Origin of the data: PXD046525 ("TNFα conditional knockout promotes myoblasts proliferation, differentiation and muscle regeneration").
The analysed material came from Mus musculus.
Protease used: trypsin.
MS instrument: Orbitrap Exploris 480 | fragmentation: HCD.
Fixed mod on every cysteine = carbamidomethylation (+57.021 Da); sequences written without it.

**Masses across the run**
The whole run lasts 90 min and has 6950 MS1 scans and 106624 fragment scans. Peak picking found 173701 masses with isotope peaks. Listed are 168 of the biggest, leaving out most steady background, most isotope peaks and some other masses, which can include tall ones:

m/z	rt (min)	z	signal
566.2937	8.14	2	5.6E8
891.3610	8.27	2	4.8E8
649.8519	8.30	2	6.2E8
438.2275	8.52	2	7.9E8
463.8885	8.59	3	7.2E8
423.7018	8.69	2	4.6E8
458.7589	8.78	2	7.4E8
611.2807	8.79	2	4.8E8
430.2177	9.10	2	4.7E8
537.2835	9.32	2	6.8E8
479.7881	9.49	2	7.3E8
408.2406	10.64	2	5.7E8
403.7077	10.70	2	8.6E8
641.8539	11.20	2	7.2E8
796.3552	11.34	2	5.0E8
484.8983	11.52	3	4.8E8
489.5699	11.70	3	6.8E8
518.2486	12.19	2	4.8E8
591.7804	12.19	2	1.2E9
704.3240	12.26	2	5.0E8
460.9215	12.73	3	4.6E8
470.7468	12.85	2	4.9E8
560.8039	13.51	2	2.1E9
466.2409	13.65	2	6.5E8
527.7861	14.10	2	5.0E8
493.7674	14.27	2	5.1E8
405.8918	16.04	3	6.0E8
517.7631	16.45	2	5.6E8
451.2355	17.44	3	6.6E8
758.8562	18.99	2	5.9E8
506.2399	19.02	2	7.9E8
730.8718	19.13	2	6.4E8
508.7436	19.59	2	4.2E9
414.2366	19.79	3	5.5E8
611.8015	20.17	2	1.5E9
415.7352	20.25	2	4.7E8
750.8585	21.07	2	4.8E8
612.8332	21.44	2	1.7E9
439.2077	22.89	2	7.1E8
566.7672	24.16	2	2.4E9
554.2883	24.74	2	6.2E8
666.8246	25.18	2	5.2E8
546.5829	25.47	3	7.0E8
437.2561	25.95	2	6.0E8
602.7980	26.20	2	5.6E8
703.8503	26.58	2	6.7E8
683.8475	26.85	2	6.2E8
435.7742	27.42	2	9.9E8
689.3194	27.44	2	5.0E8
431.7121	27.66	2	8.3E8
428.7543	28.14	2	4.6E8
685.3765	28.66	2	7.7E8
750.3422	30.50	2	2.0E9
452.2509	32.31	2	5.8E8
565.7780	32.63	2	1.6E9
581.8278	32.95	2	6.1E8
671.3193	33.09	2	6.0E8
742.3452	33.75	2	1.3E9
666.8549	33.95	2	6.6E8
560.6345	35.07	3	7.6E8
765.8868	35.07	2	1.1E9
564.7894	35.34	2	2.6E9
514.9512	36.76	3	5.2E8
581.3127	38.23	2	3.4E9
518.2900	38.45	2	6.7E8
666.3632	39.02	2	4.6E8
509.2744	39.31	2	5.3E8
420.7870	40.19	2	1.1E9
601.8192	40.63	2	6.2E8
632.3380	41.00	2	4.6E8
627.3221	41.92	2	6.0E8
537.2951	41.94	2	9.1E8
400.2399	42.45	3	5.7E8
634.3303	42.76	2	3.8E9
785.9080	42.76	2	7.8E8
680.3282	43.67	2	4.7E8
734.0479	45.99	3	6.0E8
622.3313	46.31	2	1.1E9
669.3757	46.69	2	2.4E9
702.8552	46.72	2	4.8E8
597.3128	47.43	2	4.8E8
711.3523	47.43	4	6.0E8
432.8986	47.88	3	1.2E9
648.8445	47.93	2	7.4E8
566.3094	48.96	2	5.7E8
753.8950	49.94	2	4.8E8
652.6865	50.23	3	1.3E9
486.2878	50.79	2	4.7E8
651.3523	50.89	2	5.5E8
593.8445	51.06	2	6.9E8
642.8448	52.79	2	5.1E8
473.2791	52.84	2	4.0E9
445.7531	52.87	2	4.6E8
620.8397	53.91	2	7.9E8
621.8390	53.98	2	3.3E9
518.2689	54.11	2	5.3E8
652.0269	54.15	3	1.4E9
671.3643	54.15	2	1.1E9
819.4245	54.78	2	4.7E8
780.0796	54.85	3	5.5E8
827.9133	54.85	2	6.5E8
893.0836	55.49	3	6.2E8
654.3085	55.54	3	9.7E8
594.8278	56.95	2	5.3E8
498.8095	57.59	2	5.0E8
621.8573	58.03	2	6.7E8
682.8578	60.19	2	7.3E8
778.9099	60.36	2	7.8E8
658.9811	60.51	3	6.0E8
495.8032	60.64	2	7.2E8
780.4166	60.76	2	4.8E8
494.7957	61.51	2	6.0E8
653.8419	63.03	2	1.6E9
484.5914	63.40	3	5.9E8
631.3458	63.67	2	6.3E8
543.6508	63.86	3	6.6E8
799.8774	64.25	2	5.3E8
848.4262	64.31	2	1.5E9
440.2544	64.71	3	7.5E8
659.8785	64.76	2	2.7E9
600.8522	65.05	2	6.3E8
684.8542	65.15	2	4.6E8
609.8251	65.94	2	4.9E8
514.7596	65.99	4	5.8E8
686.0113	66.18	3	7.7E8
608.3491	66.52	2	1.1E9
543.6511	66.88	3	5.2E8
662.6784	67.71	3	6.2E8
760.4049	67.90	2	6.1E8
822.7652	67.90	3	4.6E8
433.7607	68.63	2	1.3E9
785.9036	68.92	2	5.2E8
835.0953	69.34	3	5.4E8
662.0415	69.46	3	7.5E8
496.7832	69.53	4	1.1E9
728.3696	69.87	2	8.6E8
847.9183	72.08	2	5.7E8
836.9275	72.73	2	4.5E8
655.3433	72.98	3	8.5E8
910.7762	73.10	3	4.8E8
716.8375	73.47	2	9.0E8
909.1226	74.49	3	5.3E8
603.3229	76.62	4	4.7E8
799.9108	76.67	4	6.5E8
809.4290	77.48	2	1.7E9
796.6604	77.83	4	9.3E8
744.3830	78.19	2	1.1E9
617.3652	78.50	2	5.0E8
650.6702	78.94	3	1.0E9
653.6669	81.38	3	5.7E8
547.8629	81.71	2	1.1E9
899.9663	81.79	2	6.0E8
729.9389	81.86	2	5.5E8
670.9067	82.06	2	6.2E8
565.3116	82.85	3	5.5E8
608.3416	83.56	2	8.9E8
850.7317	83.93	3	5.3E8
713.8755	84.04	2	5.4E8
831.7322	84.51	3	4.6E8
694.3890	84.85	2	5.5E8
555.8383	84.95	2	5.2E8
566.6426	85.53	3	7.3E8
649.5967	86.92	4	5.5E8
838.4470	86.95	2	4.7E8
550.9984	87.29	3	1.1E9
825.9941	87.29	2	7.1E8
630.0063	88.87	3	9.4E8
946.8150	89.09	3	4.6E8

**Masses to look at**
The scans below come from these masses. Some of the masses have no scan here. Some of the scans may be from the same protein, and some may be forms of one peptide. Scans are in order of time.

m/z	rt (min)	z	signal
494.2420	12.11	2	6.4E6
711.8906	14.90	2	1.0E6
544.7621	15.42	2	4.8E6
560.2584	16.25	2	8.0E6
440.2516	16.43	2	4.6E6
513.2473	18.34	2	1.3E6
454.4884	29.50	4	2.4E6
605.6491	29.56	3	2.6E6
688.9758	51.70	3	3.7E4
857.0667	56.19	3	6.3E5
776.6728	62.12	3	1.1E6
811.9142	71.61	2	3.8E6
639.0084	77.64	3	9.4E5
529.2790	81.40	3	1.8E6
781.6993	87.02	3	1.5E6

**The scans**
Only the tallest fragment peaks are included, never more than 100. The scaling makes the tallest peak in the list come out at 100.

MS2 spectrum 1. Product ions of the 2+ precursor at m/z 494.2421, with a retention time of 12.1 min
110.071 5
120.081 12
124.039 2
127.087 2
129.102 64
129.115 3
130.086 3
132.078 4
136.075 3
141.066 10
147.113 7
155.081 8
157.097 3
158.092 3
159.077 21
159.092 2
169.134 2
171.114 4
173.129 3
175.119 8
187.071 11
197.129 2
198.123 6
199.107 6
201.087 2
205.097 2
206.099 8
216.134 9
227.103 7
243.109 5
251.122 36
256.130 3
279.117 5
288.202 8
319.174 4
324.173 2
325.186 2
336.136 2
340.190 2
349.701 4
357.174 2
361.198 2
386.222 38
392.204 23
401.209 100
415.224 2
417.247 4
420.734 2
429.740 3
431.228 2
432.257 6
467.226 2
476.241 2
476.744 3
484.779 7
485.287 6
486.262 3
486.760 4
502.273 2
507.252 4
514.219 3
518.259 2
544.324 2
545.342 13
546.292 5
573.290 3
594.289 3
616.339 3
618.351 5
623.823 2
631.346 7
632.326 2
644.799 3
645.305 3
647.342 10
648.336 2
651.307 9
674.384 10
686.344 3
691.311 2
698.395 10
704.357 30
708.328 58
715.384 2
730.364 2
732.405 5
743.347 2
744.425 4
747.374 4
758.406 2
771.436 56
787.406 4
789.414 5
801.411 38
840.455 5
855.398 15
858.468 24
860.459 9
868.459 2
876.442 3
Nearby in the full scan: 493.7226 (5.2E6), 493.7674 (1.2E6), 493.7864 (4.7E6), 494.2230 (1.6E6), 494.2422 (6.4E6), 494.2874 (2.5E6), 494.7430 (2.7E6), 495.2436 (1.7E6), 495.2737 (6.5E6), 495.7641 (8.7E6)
Match: GEPGTEEIR (near certain, 99%)
Identified fragments: y7^2+ 401.209, y7 801.411, y6 704.357, y7-18^2+ 392.204, a2 159.077, b2 187.071, y5 647.342, y1 175.119, y2 288.202, y4 546.292, y3 417.247, y6-18 686.344, int PGTEE 514.219, imm. R 129.115, y1-17 158.092, a3 256.130, y5^2+ 324.173
Likely co-fragmented peptide: MFGGSGTSSR, charge 2, m/z 493.72; its peaks: b2 279.117, b3 336.136, y5 507.252, y6 594.289, y7 651.307, y8 708.328, y9 855.398

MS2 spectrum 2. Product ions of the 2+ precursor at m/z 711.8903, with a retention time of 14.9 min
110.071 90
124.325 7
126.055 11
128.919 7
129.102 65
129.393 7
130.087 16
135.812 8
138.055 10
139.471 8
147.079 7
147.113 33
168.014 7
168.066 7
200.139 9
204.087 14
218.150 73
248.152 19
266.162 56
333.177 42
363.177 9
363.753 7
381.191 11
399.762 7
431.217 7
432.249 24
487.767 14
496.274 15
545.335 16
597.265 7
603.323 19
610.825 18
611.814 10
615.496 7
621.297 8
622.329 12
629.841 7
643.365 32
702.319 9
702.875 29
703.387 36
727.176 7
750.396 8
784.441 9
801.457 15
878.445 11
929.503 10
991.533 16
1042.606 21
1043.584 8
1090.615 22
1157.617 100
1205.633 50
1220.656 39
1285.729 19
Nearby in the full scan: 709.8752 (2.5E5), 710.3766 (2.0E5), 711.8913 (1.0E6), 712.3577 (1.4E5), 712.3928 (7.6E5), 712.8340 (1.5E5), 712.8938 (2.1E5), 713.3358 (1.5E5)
Match: HKDLQQQLVDAK (near certain, 99%)
Identified fragments: y10 1157.617, imm. H 110.071, y2 218.150, y1-18 129.102, b2 266.162, b10 1205.633, y3 333.177, parent-17^2+ 703.387, y1 147.113, y11^2+ 643.365, parent-18^2+ 702.875, y4 432.249, b9 1090.615, y9 1042.606, y11 1285.729, b10^2+ 603.323, b2-18 248.152, y1-17 130.087, y5 545.335, b8 991.533, b8^2+ 496.274, y7 801.457, b8-17^2+ 487.767, b5 622.329, b7 878.445, b3 381.191, y8 929.503, b3-18 363.177, y7-17 784.441, y2-18 200.139, b6 750.396, b7-17^2+ 431.217, b11-18^2+ 629.841

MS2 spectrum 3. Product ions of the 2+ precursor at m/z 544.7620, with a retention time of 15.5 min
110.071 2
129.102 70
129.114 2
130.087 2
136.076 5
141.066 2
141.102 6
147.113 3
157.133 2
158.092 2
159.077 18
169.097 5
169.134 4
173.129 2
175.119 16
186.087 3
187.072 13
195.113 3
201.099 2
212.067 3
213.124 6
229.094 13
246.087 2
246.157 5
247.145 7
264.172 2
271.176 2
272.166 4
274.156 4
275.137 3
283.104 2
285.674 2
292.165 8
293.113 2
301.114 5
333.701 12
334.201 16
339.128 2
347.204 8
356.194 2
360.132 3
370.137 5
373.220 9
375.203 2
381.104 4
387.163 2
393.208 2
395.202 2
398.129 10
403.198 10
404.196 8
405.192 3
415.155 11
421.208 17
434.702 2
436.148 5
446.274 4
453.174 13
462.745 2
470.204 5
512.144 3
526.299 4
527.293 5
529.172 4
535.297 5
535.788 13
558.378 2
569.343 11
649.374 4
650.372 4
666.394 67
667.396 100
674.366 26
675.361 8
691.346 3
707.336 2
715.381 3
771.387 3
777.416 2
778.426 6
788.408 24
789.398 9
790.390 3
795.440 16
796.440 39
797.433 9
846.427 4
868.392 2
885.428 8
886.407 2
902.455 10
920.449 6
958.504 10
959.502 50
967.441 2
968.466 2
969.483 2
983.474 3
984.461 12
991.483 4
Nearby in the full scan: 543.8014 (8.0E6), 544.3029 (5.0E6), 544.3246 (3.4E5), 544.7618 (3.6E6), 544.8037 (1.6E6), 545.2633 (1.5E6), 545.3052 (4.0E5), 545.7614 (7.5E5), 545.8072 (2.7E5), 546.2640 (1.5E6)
Match: DANNMPVTAR (near certain, 99%)
Identified fragments: y6 674.366, y7 788.408, a2 159.077, y1 175.119, b2 187.072, b4 415.155, y8 902.455, b4-17 398.129, y3 347.204, y8-17 885.428, y2 246.157, b3 301.114, y5^2+ 272.166, b5-17 529.172, y5-17 526.299, y4 446.274, y7-17 771.387, int NNM 360.132, imm. R 129.114, y1-17 158.092, a4 387.163, b3-18 283.104
Likely co-fragmented peptide: KYEPPVPTR, charge 2, m/z 543.80; its peaks: b2 292.165, y3 373.220, b3 421.208, y5 569.343, y6 666.394, y7 795.440, y8 958.504

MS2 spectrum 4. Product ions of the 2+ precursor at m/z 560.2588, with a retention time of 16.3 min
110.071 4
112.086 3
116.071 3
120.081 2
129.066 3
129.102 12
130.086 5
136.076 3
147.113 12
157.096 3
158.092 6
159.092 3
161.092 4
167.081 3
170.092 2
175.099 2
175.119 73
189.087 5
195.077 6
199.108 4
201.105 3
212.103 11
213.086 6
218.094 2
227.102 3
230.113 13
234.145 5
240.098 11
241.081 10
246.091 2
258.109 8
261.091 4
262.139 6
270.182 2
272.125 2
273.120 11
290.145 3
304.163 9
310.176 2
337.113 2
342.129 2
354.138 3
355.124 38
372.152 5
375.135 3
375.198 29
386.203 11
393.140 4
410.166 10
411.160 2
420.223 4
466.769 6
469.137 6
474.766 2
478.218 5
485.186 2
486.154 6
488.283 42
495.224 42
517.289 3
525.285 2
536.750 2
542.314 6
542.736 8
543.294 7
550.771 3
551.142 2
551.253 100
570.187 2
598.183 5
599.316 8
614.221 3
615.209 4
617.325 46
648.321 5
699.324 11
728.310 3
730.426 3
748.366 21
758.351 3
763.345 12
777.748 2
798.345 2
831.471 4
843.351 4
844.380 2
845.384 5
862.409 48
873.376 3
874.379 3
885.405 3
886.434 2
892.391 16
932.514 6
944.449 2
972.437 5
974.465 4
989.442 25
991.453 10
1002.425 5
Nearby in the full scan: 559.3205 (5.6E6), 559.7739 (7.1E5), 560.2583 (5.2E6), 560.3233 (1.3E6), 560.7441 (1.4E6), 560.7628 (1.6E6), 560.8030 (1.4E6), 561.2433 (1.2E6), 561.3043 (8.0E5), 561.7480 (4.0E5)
Match: QENMELAER (near certain, 99%)
Identified fragments: parent-18^2+ 551.253, y1 175.119, y7 862.409, y5 617.325, y4 488.283, b3-17 355.124, y3 375.198, y6 748.366, a2 230.113, b2-18 240.098, b2-17 241.081, y8 991.453, y2 304.163, b2 258.109, y5-18 599.316, y1-17 158.092, b3 372.152, y7-17 845.384, int ME 261.091, b5-17 615.209, int ENM 375.135, b3-18 354.138, imm. R-17 112.086, b5-18 614.221, int NM 246.091, int NM-28 218.094, b7-18 798.345, b4-18 485.186
Likely co-fragmented peptide: MPEDGLSEDK, charge 2, m/z 560.75; its peaks: y1 147.113, y2 262.139, y4 478.218, y6 648.321, y7 763.345, y8 892.391, y9 989.442

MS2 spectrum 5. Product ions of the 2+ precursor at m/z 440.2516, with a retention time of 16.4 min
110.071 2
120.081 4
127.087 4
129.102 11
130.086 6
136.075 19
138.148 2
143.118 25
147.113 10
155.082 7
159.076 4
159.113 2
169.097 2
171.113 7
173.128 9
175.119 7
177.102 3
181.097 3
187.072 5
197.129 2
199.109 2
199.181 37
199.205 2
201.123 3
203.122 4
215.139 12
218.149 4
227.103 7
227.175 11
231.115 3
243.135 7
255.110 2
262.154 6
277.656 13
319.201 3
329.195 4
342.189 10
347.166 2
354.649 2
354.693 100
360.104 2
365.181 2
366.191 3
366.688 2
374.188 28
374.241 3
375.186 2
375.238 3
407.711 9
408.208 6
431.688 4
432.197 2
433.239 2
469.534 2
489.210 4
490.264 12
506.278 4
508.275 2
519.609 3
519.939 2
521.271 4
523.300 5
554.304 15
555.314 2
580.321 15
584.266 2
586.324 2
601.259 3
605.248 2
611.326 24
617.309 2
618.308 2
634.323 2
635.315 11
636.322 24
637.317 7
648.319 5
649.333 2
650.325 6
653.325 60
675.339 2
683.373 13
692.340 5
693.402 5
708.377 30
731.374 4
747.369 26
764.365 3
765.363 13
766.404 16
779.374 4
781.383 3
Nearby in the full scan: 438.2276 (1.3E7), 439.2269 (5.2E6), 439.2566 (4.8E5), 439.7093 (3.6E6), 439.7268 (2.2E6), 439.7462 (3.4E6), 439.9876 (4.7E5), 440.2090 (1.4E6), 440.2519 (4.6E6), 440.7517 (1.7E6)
Match: LLYGNTAK (near certain, 99%)
Identified fragments: y6 653.325, a2 199.181, imm. Y 136.075, y7 766.404, y5 490.264, y1-18 129.102, y6-18 635.315, b2 227.175, y1 147.113, y1-17 130.086, y2 218.149, y2-17 201.123, y3 319.201, y4 433.239

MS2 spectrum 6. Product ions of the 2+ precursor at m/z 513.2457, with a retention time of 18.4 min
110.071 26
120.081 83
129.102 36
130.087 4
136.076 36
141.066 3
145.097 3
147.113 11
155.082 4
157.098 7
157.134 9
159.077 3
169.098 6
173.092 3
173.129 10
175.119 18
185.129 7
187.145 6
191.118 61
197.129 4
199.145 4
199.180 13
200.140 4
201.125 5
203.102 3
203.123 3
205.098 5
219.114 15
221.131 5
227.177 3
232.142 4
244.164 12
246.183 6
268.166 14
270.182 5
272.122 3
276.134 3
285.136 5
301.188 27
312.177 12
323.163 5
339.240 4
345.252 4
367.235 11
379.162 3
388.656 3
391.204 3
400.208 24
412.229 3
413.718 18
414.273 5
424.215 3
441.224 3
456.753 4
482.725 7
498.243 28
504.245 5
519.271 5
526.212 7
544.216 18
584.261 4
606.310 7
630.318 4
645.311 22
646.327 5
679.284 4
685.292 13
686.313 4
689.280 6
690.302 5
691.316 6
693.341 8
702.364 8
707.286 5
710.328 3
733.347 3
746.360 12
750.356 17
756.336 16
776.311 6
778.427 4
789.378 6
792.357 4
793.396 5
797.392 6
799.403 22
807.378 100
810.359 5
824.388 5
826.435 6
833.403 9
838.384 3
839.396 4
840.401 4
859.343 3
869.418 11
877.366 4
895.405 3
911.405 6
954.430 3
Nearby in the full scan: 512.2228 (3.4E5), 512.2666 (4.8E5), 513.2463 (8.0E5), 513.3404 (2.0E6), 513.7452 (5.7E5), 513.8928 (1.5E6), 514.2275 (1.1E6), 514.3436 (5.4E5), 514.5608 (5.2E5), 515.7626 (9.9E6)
Match: AFGGSSCLAR (near certain, 99%)
Identified fragments: y8 807.378, imm. F 120.081, a2 191.118, y1 175.119, y7 750.356, b2 219.114, y6 693.341, parent-18^2+ 504.245, y4 519.271, b3 276.134
Likely co-fragmented peptide: HFDGSYSTFGEHR, charge 3, m/z 513.89; its peaks: b2 285.136, y2 312.177, y3 441.224, y4 498.243, b5 544.216, y5 645.311, y6 746.360

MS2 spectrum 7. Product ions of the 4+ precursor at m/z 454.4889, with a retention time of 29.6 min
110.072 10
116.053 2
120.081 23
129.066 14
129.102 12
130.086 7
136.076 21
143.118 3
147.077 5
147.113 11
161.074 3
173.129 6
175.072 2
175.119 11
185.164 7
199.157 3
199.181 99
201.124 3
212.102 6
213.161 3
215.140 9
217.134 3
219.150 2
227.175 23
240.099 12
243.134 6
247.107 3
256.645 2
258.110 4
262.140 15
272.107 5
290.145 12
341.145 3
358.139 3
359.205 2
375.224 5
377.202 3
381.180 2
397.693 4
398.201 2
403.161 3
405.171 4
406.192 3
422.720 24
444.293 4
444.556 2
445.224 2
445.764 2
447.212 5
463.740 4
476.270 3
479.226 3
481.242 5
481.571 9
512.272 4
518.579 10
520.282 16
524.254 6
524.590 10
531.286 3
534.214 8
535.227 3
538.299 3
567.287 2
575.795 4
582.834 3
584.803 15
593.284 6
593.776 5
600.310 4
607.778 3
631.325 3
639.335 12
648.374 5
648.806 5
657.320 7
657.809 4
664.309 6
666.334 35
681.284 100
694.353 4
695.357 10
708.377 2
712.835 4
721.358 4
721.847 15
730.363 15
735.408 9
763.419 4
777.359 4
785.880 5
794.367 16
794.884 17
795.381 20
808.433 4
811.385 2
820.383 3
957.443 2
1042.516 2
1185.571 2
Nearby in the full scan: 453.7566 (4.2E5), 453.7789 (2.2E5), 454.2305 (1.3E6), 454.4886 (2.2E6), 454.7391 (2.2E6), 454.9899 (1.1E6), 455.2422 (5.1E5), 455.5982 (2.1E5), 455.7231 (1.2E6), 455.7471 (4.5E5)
Match: LIEQYELREEHIDK (near certain, 99%)
Identified fragments: a2 199.181, y10^2+ 666.334, b2 227.175, imm. Y 136.076, y12^2+ 13C 795.381, y12^2+ 794.884, y8^2+ 520.282, y11-17^2+ 721.847, y11^2+ 730.363, y9^2+ 584.803, y2 262.140, y1-18 129.102, y1 147.113, imm. H 110.072, y1-17 130.086, y3 375.224, y12-18^2+ 785.880, y9-18^2+ 575.795, y11-18^2+ 721.358, y7^2+ 463.740, y4^2+ 256.645, y10^3+ 444.556
Likely co-fragmented peptide: IIFEDDR, charge 2, m/z 454.23; its peaks: y1 175.119, y2 290.145, y3 405.171, y4 534.214, y5 681.284, y6 794.367

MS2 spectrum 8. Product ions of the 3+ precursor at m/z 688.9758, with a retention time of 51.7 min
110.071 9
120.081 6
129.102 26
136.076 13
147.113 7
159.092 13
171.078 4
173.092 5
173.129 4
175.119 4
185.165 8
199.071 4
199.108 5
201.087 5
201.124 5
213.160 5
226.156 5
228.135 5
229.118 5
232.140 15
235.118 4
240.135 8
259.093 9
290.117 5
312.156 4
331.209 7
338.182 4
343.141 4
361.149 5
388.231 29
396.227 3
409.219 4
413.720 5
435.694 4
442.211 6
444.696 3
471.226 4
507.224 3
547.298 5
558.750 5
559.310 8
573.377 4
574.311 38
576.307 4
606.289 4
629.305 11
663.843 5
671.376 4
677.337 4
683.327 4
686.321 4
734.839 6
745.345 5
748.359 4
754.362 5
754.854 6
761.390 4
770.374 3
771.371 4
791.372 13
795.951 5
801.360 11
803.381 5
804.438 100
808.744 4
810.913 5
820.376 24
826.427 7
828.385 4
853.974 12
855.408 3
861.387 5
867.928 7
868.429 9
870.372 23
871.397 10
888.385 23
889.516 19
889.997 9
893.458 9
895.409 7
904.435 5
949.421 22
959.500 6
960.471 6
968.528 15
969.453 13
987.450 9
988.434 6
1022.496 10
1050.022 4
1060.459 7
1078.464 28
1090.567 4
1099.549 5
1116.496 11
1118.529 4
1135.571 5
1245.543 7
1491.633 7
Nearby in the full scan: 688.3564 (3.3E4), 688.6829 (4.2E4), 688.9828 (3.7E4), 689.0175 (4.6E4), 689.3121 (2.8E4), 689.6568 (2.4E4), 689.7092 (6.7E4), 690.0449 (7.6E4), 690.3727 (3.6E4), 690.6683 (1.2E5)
Match: SLHGAYGDSVEEMDWGVGR (near certain, 99%)
Identified fragments: y5 574.311, y4 388.231, y9 1078.464, y7 820.376, b9 888.385, b9-18 870.372, y8 949.421, y2 232.140, imm. W 159.092, imm. Y 136.076, b6 629.305, b8 801.360, b11 1116.496, b10 987.450, imm. H 110.071, b12 1245.543, y9-18 1060.459, y3 331.209, b11^2+ 558.750, b2 201.124, y1 175.119, b7 686.321, b3 338.182, a2 173.129, b9-18^2+ 435.694, b9^2+ 444.696

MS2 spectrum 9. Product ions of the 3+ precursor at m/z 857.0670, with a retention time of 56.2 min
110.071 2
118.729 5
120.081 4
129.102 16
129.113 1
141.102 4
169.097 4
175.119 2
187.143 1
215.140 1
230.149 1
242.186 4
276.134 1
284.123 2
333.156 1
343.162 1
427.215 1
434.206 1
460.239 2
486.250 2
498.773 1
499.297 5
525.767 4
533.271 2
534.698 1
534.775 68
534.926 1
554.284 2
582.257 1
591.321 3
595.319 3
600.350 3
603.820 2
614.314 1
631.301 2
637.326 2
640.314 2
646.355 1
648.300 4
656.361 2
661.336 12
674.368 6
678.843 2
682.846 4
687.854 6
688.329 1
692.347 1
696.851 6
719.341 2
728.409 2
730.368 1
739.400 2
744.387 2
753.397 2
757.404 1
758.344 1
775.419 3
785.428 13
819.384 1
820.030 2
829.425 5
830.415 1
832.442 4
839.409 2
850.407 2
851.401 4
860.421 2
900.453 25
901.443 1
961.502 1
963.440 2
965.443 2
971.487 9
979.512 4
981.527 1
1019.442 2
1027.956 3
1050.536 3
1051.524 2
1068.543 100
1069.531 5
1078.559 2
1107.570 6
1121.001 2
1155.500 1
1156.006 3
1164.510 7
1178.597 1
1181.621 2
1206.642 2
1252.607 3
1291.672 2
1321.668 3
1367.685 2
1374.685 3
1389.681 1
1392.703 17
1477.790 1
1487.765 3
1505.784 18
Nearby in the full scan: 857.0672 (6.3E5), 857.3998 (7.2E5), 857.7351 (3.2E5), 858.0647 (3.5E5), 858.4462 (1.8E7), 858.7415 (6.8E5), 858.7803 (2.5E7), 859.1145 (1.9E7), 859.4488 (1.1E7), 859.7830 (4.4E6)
Match: LKSWEFQTCHSTVDYTTFYR (very likely, 90%)
Identified fragments: y18^2+ 1164.510, imm. F 120.081, parent-17^3+ 851.401, b2 242.186, y10 1252.607, y16^2+ 1027.956, y18-17^2+ 1156.006, y7 965.443, b7^2+ 460.239, y1 175.119, y15^2+ 963.440, imm. H 110.071, y16-17^2+ 1019.442, y17^2+ 1121.001, y6 850.407, imm. R 129.113, b7-18 901.443, y18-18^2+ 1155.500, b9-17^2+ 582.257

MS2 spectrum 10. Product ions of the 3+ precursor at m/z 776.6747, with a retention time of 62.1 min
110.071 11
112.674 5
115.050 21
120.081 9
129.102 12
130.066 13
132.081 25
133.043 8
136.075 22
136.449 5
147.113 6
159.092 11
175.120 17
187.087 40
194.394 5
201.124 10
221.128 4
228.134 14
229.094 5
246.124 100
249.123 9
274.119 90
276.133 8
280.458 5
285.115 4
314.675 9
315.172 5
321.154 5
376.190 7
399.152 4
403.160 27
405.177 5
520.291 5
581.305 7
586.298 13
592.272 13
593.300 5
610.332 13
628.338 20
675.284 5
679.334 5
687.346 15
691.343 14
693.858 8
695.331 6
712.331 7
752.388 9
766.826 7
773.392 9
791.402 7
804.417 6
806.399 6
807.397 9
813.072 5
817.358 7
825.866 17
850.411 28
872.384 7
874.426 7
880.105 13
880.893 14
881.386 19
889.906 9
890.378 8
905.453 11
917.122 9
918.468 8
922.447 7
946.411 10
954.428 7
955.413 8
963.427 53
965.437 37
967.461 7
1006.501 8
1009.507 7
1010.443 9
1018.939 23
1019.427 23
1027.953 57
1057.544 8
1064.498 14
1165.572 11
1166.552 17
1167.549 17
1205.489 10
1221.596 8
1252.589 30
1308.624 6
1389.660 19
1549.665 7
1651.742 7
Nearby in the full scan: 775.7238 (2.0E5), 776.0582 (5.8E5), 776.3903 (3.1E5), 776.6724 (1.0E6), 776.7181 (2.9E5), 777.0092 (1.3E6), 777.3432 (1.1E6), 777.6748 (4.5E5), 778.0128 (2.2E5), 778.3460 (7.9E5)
Compared with scan 9, the neutral mass is about 241.18 Da lighter. Shared peaks include scan 9's y1, y6, y7, y10, y15^2+ and y16^2+.
Match: SWEFQTCHSTVDYTTFYR (near certain, 99%)
Identified fragments: a2 246.124, b2 274.119, y16^2+ 1027.953, y15^2+ 963.427, y7 965.437, y10 1252.589, y6 850.411, b3 403.160, y16-18^2+ 1018.939, y16-17^2+ 1019.427, imm. Y 136.075, y14-17^2+ 881.386, y11 1389.660, y1 175.120, y13^2+ 825.866, y5 687.346, y8 1064.498, y14-18^2+ 880.893, y4 586.298, y9 1165.572, imm. H 110.071, imm. W 159.092, int TV 201.124, imm. F 120.081, int TF 249.123, y14^2+ 889.906, int FQ 276.133, imm. C(cam) 133.043, y12-17^2+ 766.826, y13-17^2+ 817.358, y12 1549.665, y15-18^2+ 954.428, y11^2+ 695.331, int EFQ 405.177, y2-17 321.154, int TF-28 221.128
Likely co-fragmented peptide: HPSAVTACNLDLENLVTDSNR, charge 3, m/z 776.04; its peaks: y5 592.272, y6 691.343, y7 804.417, y8 918.468

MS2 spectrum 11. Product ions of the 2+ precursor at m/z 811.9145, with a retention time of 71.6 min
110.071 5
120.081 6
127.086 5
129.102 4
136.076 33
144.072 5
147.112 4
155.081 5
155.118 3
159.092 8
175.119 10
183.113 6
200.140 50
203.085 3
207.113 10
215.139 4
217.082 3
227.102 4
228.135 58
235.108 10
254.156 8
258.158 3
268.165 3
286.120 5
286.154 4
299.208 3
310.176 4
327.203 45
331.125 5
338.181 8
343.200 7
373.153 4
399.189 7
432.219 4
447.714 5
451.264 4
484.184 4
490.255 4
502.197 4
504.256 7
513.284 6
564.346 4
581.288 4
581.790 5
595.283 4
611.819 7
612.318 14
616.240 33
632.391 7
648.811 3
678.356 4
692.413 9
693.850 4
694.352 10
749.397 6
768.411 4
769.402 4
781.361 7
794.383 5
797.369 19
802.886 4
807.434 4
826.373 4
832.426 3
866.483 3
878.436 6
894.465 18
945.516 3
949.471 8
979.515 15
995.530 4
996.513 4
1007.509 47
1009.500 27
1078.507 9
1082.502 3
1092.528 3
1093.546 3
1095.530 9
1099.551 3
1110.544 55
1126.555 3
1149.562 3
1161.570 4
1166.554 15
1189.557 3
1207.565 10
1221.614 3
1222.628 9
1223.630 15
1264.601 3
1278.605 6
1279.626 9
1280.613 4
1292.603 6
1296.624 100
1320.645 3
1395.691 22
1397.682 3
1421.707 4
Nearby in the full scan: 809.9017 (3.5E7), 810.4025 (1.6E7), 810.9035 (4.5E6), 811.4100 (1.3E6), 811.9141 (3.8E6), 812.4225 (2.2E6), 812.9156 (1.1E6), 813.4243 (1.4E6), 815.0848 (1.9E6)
Match: NLVWTDSDQLLYR (near certain, 99%)
Identified fragments: y10 1296.624, b2 228.135, y9 1110.544, a2 200.140, b3 327.203, imm. Y 136.076, y8 1009.500, y11 1395.691, y7 894.465, y1 175.119, y5 692.413, imm. W 159.092, y2 338.181, y10-18 1278.605, b4 513.284, int SDQ 331.125, y3 451.264, b3-17 310.176, y6 807.434, int VW 286.154, y4 564.346, a3 299.208, y10^2+ 648.811, int VW-28 258.158, int TD 217.082, y9-18 1092.528
Likely co-fragmented peptide: VTAAIASNIWAAYDR, charge 2, m/z 811.42; its peaks: b4 343.200, y5 595.283, y6 781.361, y10 1166.554

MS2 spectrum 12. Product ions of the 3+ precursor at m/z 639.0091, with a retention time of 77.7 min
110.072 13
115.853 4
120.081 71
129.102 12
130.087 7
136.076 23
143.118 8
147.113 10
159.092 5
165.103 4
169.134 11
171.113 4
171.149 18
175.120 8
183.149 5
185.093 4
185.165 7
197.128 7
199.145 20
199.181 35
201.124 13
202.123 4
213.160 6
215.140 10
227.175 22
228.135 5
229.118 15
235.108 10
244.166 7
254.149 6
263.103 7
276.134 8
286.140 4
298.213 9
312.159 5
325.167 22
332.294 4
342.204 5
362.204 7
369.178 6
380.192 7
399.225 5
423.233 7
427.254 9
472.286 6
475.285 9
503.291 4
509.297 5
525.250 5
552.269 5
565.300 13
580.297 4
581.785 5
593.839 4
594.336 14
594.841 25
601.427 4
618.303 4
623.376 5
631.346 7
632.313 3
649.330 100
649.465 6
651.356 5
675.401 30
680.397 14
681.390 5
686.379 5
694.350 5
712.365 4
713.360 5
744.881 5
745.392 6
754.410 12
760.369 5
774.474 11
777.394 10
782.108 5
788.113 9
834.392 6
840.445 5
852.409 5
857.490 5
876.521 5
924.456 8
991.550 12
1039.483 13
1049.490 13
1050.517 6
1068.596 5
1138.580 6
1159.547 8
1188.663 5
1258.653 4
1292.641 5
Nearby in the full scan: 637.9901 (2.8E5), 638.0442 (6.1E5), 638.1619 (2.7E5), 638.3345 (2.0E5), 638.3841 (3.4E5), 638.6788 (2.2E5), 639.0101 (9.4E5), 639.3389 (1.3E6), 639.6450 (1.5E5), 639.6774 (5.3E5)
Match: VVVEPVGPVDFQPETFR (very likely, 90%)
Identified fragments: y5 649.330, imm. F 120.081, y5^2+ 325.167, b2 199.145, a2 171.149, b7 680.397, int PVGPVD 565.300, y8 1039.483, b10 991.550, y6 777.394, b4 427.254, b3 298.213, y1 175.120, y7 924.456, y3 423.233, y6-18^2+ 380.192, int PVG 254.149, int GPVD 369.178, b6 623.376, y6-17 760.369, y11 1292.641, b9 876.521, y13^2+ 744.881, y4 552.269, y10^2+ 618.303, y5-17 632.313
Likely co-fragmented peptide: IILDGLDADNTVTVIAGSK, charge 3, m/z 639.02; its peaks: y1 147.113, b2 227.175, y4 362.204, y5 475.285, y7 675.401, y8 774.474

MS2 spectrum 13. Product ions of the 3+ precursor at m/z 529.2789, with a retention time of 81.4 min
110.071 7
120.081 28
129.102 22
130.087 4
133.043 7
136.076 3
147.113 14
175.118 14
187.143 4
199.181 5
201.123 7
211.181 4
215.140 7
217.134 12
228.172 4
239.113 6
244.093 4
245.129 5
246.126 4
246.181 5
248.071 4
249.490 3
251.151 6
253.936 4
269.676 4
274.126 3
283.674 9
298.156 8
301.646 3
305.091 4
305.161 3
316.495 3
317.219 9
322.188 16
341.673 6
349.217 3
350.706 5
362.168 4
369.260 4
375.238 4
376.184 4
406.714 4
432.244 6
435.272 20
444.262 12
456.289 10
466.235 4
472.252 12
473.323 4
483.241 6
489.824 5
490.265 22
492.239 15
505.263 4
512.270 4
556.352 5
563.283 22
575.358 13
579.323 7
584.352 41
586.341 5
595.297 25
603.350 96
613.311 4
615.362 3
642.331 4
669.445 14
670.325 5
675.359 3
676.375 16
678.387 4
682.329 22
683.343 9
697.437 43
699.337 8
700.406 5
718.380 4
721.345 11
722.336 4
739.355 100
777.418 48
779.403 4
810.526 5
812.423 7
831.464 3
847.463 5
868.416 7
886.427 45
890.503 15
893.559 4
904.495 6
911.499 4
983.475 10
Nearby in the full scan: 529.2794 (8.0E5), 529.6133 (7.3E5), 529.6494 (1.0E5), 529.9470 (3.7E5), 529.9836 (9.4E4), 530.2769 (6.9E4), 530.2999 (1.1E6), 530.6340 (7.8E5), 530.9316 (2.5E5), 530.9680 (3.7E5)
Match: KVFDLPFGSCLFR (near certain, 99%)
Identified fragments: y6 739.355, b5 603.350, y7 886.427, imm. F 120.081, y4 595.297, y5 682.329, b4 490.265, y3 435.272, y2 322.188, y8^2+ 492.239, y1 175.118, a5 575.358, b4-18 472.252, int PF-28 217.134, y6-18 721.345, y8 983.475, y4^2+ 298.156, y7-18 868.416, imm. C(cam) 133.043, b8 904.495, y8-18^2+ 483.241, y5^2+ 341.673, b6^2+ 350.706, int PF 245.129, b7 847.463, b6 700.406, int FDL 376.184, b3 375.238, y6-17 722.336, int GSC 305.091, b2 228.172, int SC 248.071, y2-17 305.161
Likely co-fragmented peptide: RIVSQLLTLMDGLK, charge 3, m/z 529.65; its peaks: y1 147.113, y3 317.219, b3 369.260, y4 432.244, b4 456.289, y5 563.283, b5 584.352, b6 697.437, y7 777.418, y8 890.503

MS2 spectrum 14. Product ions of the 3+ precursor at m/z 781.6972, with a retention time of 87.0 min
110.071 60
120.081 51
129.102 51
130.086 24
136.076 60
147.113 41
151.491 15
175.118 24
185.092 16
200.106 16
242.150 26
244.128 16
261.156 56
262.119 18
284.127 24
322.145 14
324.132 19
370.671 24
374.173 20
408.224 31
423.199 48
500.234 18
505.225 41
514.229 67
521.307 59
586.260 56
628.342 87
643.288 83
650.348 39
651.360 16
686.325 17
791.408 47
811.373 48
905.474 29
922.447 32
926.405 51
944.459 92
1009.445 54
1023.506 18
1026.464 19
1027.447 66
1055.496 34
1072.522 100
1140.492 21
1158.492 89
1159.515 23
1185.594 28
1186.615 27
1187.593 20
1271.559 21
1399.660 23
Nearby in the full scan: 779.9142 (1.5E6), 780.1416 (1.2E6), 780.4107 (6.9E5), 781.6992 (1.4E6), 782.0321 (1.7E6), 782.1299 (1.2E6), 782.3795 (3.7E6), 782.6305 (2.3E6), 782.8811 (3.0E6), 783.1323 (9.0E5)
Match: HDAVYGPADTMIQYMELFNK (near certain, 99%)
Identified fragments: y8 1072.522, y7 944.459, b11 1158.492, b6 643.288, b10^2+ 514.229, b10 1027.447, imm. Y 136.076, imm. H 110.071, y4 521.307, b5 586.260, y2 261.156, b10-18 1009.445, y1-18 129.102, imm. F 120.081, b9 926.405, b4 423.199, b8 811.373, y1 147.113, b10-18^2+ 505.225, y5 650.348, y8-17 1055.496, y3 408.224, y9 1185.594, int IQ 242.150, int PAD 284.127, b7^2+ 370.671, y1-17 130.086, y11-18 1399.660, b12 1271.559, b11-18 1140.492, int MEL 374.173, b3 324.132, int FN 262.119, y2-17 244.128, b6^2+ 322.145

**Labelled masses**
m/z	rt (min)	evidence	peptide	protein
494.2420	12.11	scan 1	GEPGTEEIR	Txlna
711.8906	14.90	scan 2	HKDLQQQLVDAK	Txlna
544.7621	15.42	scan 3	DANNMPVTAR	a variant or close relative of Prdx6
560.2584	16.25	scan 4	QENMELAER	Txlna
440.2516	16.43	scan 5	LLYGNTAK	Mrpl37
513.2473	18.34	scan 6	AFGGSSCLAR	Znf771
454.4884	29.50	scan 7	LIEQYELREEHIDK	Txlna
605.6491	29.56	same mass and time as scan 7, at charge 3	LIEQYELREEHIDK	Txlna
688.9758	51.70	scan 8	SLHGAYGDSVEEMDWGVGR	Sts
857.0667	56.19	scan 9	LKSWEFQTCHSTVDYTTFYR	Bmper
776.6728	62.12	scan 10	SWEFQTCHSTVDYTTFYR	Bmper
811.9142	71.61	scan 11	NLVWTDSDQLLYR	Mrpl37
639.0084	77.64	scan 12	VVVEPVGPVDFQPETFR	Mrpl37
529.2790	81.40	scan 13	KVFDLPFGSCLFR	Bmper
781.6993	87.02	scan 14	HDAVYGPADTMIQYMELFNK	Med20

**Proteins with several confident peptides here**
- Scans 1, 2, 4 and 7: 4 peptides of Alpha-taxilin (Txlna, Q6PAM1). These scans cover residues 138-146, 300-308, 312-325 and 329-340 of its 554 residues.
- Scans 5, 11 and 12: 3 peptides of Large ribosomal subunit protein mL37 (Mrpl37, Q921S7). These scans cover residues 327-334, 372-384 and 396-412 of its 423 residues.
- Scans 9, 10 and 13: 3 peptides of BMP-binding endothelial regulator protein (Bmper, Q8CJ69). These scans cover residues 229-241 and 563-582 of its 685 residues.